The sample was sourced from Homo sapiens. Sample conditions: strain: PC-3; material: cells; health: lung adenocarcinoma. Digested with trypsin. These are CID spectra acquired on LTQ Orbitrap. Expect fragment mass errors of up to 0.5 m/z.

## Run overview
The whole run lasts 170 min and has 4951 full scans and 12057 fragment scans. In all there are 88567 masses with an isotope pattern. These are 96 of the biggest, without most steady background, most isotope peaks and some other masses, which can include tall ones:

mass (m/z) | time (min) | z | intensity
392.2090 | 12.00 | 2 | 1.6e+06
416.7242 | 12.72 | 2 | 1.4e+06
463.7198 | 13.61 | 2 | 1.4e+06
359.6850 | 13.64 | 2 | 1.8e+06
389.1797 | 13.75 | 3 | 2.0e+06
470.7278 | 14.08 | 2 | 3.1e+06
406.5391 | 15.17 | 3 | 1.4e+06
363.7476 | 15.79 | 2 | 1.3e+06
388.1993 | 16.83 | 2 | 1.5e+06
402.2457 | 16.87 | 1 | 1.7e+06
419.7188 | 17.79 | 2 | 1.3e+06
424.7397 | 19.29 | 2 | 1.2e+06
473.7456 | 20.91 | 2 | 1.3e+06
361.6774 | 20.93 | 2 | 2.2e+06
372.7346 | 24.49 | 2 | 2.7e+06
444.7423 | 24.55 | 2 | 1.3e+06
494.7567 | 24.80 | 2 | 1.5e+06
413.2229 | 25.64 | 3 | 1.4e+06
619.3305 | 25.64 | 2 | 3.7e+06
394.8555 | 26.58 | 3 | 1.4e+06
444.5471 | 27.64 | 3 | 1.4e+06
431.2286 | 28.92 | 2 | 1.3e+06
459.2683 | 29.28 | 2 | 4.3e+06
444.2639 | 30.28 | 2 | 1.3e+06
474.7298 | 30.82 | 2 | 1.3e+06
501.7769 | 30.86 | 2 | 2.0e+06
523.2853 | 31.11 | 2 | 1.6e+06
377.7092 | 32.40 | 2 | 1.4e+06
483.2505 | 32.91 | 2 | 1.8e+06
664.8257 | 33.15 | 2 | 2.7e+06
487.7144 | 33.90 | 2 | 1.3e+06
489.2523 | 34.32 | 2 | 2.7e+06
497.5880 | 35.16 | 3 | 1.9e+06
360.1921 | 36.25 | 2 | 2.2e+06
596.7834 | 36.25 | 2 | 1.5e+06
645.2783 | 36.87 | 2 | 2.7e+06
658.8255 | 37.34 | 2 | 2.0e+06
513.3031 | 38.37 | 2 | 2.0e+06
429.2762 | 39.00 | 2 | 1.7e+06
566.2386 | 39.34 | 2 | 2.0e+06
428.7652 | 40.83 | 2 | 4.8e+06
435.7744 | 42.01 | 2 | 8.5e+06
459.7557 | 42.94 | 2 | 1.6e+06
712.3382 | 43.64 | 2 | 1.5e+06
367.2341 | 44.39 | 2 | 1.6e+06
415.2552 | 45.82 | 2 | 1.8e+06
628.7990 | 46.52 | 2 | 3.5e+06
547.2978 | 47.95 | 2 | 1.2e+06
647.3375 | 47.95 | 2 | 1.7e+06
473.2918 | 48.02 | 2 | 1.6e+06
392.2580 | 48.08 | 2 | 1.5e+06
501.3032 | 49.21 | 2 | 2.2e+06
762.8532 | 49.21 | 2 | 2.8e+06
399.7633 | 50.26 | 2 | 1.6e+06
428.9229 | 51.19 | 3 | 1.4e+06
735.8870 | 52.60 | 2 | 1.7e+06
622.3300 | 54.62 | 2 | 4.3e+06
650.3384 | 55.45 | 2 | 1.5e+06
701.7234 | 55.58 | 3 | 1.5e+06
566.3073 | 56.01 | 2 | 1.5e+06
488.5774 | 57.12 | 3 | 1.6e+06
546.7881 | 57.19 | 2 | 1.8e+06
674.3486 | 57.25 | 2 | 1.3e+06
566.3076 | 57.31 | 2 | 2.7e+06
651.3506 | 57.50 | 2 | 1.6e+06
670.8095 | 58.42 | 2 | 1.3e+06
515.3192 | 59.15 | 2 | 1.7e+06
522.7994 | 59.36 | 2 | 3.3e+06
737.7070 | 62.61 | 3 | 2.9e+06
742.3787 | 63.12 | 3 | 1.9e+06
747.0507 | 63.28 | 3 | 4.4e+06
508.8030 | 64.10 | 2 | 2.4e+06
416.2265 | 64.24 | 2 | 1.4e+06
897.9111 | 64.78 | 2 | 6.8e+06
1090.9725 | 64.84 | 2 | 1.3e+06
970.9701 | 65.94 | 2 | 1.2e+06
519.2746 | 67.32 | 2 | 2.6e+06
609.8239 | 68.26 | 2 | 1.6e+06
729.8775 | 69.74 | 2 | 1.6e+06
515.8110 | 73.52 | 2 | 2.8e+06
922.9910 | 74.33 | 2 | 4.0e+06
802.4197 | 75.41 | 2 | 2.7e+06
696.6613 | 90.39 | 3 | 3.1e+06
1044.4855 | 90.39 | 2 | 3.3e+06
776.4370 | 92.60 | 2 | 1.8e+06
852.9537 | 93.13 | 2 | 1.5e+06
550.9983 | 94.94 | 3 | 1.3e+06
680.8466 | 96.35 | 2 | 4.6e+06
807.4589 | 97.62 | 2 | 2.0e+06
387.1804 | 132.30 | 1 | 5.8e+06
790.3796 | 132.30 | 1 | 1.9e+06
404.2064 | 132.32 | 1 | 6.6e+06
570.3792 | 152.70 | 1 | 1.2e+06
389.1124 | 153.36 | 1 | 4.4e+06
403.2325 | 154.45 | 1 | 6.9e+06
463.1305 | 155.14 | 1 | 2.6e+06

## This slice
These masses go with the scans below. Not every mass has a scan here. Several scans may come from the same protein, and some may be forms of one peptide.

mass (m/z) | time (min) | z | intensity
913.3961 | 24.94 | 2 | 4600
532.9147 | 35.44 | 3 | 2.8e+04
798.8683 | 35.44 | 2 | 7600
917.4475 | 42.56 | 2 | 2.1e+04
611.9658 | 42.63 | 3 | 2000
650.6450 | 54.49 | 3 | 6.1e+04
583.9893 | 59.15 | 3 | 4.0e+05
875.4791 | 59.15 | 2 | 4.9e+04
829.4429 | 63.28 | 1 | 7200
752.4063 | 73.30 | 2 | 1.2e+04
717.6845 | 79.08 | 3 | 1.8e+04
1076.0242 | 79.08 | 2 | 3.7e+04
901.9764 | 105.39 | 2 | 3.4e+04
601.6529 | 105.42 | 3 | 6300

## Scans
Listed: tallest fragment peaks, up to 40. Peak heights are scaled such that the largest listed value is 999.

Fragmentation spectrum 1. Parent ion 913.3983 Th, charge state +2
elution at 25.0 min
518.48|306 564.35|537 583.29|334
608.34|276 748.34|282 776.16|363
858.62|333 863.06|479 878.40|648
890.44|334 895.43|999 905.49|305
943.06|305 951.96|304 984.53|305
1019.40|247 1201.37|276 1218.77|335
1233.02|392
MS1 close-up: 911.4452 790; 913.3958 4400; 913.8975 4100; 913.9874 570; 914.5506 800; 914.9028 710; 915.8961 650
Explained peaks: 1218.77 [b12], 890.44 [b8], 608.34 [y6], 1201.37 [b12-NH3], 1019.40 [b9]
Ranking:
1. ADTSLNNC[+71.0371]EGAAGSTSEK 60%
2. something unlisted 40%
From: AN1-type zinc finger protein 5 (ZFAND5, O76080), if the peptide is right

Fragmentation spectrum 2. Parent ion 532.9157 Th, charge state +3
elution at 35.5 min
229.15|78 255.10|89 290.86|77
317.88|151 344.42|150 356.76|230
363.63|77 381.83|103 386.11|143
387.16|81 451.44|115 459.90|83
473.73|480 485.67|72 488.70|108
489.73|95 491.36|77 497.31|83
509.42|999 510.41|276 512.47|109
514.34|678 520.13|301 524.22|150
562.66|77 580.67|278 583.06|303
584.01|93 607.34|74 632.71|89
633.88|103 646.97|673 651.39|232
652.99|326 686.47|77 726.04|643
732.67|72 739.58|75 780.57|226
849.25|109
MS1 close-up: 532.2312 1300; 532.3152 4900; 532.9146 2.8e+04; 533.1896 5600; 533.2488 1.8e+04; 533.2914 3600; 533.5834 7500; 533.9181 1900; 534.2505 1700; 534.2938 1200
Explained peaks: 509.42 [b8^2+], 514.34 [b4], 646.97 [b10^2+], 726.04 [b12^2+], 473.73 [b7^2+], 583.06 [b9^2+], 651.39 [y6], 780.57 [y7], 381.83 [y7-H2O^2+], 497.31 [b4-NH3], 290.86 [y5^2+]
Ranking:
1. RLDEC[+71.0371]EEAFQGTK 90%
From: Proteasome activator complex subunit 3 (PSME3, P61289)

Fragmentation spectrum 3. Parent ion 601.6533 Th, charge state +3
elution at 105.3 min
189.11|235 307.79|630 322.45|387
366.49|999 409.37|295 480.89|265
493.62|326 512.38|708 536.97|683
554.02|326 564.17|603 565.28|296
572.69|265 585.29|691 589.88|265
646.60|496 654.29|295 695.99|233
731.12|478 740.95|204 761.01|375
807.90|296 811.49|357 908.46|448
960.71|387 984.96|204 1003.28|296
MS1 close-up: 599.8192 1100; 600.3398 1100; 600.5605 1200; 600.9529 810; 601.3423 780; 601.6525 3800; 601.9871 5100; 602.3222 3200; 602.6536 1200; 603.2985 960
Explained peaks: 366.49 [y6^2+], 512.38 [b5], 585.29 [b12^2+], 536.97 [b11^2+], 646.60 [y12^2+], 960.71 [y9], 480.89 [y9^2+], 589.88 [y11^2+], 695.99 [y13^2+]
Ranking:
1. [+42.0106]-AGLEVLFASAAPAITC[+71.0371]R 90%
From: Proteasome inhibitor PI31 subunit (PSMF1, Q92530)

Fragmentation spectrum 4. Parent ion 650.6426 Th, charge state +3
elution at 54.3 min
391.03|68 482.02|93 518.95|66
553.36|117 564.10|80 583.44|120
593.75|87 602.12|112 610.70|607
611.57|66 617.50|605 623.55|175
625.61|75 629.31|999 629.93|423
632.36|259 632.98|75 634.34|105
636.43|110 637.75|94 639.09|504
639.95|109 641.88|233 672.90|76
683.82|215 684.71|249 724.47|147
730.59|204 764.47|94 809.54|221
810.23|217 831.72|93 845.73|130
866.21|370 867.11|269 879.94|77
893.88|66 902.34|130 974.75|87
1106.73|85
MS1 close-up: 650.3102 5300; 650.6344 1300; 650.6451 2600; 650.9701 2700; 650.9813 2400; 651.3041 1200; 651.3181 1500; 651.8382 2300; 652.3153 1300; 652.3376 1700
Explained peaks: 610.70 [b10^2+], 617.50 [y5], 866.21 [y14^2+], 810.23 [y13^2+], 683.82 [y11^2+], 730.59 [y6], 902.34 [y15^2+ or b15^2+], 845.73 [y7], 553.36 [b9^2+], 602.12 [b10-H2O^2+ or y15^3+], 1106.73 [y9]
Ranking:
1. M(ox)ALN(deam)HPYFNDLDNQIK 40%
2. M(ox)ALNHPYFN(deam)DLDNQIK 25%
3. M(ox)ALNHPYFNDLDNQIK selected as M+1 25%
From: Cyclin-dependent kinase 1 (CDK1, P06493)

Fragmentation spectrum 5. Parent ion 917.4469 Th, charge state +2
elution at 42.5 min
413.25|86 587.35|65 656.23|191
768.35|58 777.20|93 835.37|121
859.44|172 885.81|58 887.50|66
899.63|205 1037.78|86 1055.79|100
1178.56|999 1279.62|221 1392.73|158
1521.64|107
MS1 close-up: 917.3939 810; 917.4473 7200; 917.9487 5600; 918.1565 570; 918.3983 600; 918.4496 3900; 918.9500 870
Explained peaks: 1178.56 [y11], 1279.62 [y12], 656.23 [b6], 1392.73 [y13], 1521.64 [y14], 1055.79 [b10]
Ranking:
1. SPQELTPSSQSEGVM(ox)LK 90%
From: Transcription cofactor vestigial-like protein 1 (VGLL1, Q99990)

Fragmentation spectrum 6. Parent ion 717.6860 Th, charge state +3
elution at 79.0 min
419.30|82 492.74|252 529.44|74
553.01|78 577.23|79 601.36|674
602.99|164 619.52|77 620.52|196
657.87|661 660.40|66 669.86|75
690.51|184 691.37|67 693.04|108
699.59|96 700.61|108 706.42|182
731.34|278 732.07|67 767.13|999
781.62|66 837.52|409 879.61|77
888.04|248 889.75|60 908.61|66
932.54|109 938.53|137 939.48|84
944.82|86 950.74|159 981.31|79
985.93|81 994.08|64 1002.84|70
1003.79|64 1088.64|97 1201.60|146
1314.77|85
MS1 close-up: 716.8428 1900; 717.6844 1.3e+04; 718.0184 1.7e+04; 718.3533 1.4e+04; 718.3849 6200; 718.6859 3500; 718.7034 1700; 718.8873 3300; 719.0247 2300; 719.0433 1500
Explained peaks: 767.13 [b13^2+], 601.36 [b10^2+], 657.87 [b11^2+], 837.52 [y7], 731.34 [b12^2+], 888.04 [b15^2+], 690.51 [y6], 950.74 [y8], 1201.60 [b10], 938.53 [b16^2+], 932.54 [y8-H2O], 693.04 [y11^2+], 1088.64 [b9], 1314.77 [b11], 419.30 [y7^2+], 619.52 [y5], 691.37 [y6 13C], 994.08 [b17-H2O^2+]
Ranking:
1. VPEDPTQC[+71.0371]FLLFANQTEK 90%
From: NADH-cytochrome b5 reductase 1 (CYB5R1, Q9UHQ9)

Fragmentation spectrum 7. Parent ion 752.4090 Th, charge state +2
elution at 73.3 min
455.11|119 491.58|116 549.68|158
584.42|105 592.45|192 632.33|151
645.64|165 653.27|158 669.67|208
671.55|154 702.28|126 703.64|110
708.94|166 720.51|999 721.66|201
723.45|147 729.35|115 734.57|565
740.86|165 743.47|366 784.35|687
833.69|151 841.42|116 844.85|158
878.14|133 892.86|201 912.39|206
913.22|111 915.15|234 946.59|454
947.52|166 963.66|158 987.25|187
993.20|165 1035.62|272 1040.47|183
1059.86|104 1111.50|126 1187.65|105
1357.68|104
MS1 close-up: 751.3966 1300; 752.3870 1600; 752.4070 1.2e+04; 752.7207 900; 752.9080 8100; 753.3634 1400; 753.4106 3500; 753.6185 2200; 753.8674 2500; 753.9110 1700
Explained peaks: 720.51 [y7], 784.35 [b7], 946.59 [y9], 743.47 [prec-H2O^2+], 721.66 [y7 13C], 592.45 [y5], 947.52 [y9 13C], 653.27 [b6-H2O], 671.55 [b6], 833.69 [y8], 491.58 [y4], 841.42 [b8], 1187.65 [b11], 1059.86 [y10], 1357.68 [b13]
Ranking:
1. LDTDILLGATC[+71.0371]GLK 90%
From: Glycerol-3-phosphate phosphatase (PGP, A6NDG6)

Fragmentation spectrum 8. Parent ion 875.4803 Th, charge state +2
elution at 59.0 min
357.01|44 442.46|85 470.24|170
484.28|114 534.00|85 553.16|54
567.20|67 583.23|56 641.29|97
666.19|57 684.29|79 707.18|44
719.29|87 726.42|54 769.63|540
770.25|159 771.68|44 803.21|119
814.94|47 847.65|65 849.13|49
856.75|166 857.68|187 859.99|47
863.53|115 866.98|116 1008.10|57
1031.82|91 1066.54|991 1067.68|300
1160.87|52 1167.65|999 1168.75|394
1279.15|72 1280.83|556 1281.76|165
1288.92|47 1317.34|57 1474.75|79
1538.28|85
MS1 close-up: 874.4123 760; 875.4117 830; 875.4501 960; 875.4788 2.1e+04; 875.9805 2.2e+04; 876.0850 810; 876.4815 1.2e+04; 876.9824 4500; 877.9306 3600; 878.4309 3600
Explained peaks: 1167.65 [y9], 1066.54 [y8], 1280.83 [y10], 769.63 [y13^2+], 1168.75 [y9 13C], 1067.68 [y8 13C], 470.24 [b5], 1281.76 [y10 13C], 641.29 [y10^2+], 1031.82 [b10], 719.29 [y5], 442.46 [a5], 534.00 [y8^2+], 684.29 [b7], 1474.75 [b13], 583.23 [b6], 1160.87 [b11], 1288.92 [b12], 357.01 [b4]
Ranking:
1. IVSGIITPIHEQWEK 99%
From: Proteasome inhibitor PI31 subunit (PSMF1, Q92530)

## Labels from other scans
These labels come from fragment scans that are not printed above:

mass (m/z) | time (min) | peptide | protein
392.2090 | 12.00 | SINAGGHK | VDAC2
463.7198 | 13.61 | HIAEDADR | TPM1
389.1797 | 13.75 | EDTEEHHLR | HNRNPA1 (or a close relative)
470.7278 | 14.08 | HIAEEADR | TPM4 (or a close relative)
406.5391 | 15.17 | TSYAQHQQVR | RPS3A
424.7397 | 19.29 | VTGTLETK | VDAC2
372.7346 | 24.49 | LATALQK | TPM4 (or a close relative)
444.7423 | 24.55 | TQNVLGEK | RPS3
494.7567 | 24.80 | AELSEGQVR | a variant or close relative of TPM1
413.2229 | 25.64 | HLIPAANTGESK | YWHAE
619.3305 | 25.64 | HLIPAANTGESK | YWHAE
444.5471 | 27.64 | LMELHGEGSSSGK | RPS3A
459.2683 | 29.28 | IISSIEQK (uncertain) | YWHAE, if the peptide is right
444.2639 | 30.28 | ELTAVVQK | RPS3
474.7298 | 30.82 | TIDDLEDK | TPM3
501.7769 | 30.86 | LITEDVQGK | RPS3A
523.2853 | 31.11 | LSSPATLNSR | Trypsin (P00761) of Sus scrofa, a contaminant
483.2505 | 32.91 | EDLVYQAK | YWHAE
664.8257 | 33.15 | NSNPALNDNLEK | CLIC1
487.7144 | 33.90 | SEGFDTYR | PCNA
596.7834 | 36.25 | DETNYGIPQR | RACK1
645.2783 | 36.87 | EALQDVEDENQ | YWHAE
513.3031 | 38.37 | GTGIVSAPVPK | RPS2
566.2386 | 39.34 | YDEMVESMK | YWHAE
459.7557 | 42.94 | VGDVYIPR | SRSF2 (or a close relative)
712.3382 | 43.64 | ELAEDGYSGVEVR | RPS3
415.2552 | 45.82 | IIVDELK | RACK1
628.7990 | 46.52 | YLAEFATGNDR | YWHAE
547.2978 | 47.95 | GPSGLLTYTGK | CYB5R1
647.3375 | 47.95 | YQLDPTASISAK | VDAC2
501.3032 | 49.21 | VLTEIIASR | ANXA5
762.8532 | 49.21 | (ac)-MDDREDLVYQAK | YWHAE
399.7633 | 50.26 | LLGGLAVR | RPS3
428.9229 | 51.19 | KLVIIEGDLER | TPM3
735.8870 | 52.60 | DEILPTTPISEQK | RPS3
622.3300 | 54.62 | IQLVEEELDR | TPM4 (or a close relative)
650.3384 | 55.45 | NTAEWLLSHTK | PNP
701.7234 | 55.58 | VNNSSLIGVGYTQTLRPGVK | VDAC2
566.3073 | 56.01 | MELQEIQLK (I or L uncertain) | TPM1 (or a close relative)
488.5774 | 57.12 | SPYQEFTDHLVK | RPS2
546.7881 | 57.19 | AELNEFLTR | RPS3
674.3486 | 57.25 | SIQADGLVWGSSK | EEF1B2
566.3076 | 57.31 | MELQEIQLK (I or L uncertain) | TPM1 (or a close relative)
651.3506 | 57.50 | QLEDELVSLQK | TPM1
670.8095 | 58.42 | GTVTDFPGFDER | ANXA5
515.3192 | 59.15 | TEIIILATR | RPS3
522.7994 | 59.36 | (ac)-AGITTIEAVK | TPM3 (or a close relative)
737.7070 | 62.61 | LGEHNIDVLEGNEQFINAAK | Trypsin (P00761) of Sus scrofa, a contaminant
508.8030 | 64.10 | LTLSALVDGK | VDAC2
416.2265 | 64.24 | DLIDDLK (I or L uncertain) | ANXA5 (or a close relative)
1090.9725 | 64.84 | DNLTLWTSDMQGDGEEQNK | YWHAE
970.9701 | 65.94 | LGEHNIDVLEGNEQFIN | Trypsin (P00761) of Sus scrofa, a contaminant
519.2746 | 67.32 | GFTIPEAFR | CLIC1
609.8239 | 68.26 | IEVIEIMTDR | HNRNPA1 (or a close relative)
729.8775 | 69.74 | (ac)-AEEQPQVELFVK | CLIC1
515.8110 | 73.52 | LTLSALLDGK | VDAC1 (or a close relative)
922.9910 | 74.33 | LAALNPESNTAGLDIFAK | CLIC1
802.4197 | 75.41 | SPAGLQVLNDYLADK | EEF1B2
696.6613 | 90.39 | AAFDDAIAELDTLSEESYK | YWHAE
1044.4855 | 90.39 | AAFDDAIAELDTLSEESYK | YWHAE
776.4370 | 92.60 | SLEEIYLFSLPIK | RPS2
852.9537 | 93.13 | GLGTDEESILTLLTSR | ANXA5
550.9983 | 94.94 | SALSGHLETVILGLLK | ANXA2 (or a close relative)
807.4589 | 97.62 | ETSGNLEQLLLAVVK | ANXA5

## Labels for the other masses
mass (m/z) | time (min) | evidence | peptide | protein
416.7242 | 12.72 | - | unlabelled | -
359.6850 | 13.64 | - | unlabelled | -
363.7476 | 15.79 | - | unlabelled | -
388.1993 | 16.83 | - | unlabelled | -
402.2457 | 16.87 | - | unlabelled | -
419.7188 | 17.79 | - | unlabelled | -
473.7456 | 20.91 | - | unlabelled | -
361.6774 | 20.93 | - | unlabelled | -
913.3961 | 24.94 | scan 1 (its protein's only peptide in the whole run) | ADTSLNNC[+71.0371]EGAAGSTSEK (uncertain) | ZFAND5, if the peptide is right (rests on one peptide)
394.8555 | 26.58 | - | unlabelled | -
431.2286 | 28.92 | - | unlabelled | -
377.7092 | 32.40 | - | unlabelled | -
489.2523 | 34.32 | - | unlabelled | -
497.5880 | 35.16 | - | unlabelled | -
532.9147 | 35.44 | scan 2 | RLDEC[+71.0371]EEAFQGTK | PSME3
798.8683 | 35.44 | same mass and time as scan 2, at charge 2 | RLDEC[+71.0371]EEAFQGTK | PSME3
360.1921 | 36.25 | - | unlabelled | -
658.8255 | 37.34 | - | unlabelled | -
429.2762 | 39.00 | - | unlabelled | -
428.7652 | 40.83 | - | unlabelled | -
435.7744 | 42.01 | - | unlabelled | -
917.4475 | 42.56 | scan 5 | SPQELTPSSQSEGVM(ox)LK | VGLL1
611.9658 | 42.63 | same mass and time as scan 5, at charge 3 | SPQELTPSSQSEGVM(ox)LK | VGLL1
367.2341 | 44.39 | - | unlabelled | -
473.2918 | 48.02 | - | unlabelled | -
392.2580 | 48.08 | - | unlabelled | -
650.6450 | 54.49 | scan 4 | M(ox)ALN(deam)HPYFNDLDNQIK (modification uncertain) | CDK1
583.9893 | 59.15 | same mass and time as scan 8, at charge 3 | IVSGIITPIHEQWEK | PSMF1
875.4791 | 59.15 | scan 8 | IVSGIITPIHEQWEK | PSMF1
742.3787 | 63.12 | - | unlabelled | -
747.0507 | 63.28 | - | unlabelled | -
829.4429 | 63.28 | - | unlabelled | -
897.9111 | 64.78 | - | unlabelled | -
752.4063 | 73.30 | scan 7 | LDTDILLGATC[+71.0371]GLK | PGP
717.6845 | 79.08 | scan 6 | VPEDPTQC[+71.0371]FLLFANQTEK | CYB5R1
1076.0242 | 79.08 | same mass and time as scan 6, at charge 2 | VPEDPTQC[+71.0371]FLLFANQTEK | CYB5R1
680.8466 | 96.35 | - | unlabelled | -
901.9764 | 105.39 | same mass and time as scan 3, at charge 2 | [+42.0106]-AGLEVLFASAAPAITC[+71.0371]R | PSMF1
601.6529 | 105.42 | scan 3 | [+42.0106]-AGLEVLFASAAPAITC[+71.0371]R | PSMF1
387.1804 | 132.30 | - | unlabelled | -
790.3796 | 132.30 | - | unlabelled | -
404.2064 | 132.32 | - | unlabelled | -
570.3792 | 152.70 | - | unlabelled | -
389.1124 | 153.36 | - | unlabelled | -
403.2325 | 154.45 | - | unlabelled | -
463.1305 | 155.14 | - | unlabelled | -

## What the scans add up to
- Scans 3 and 8: 2 peptides of Proteasome inhibitor PI31 subunit (PSMF1, Q92530). These scans cover residues 2-18 and 134-148 of its 271 residues.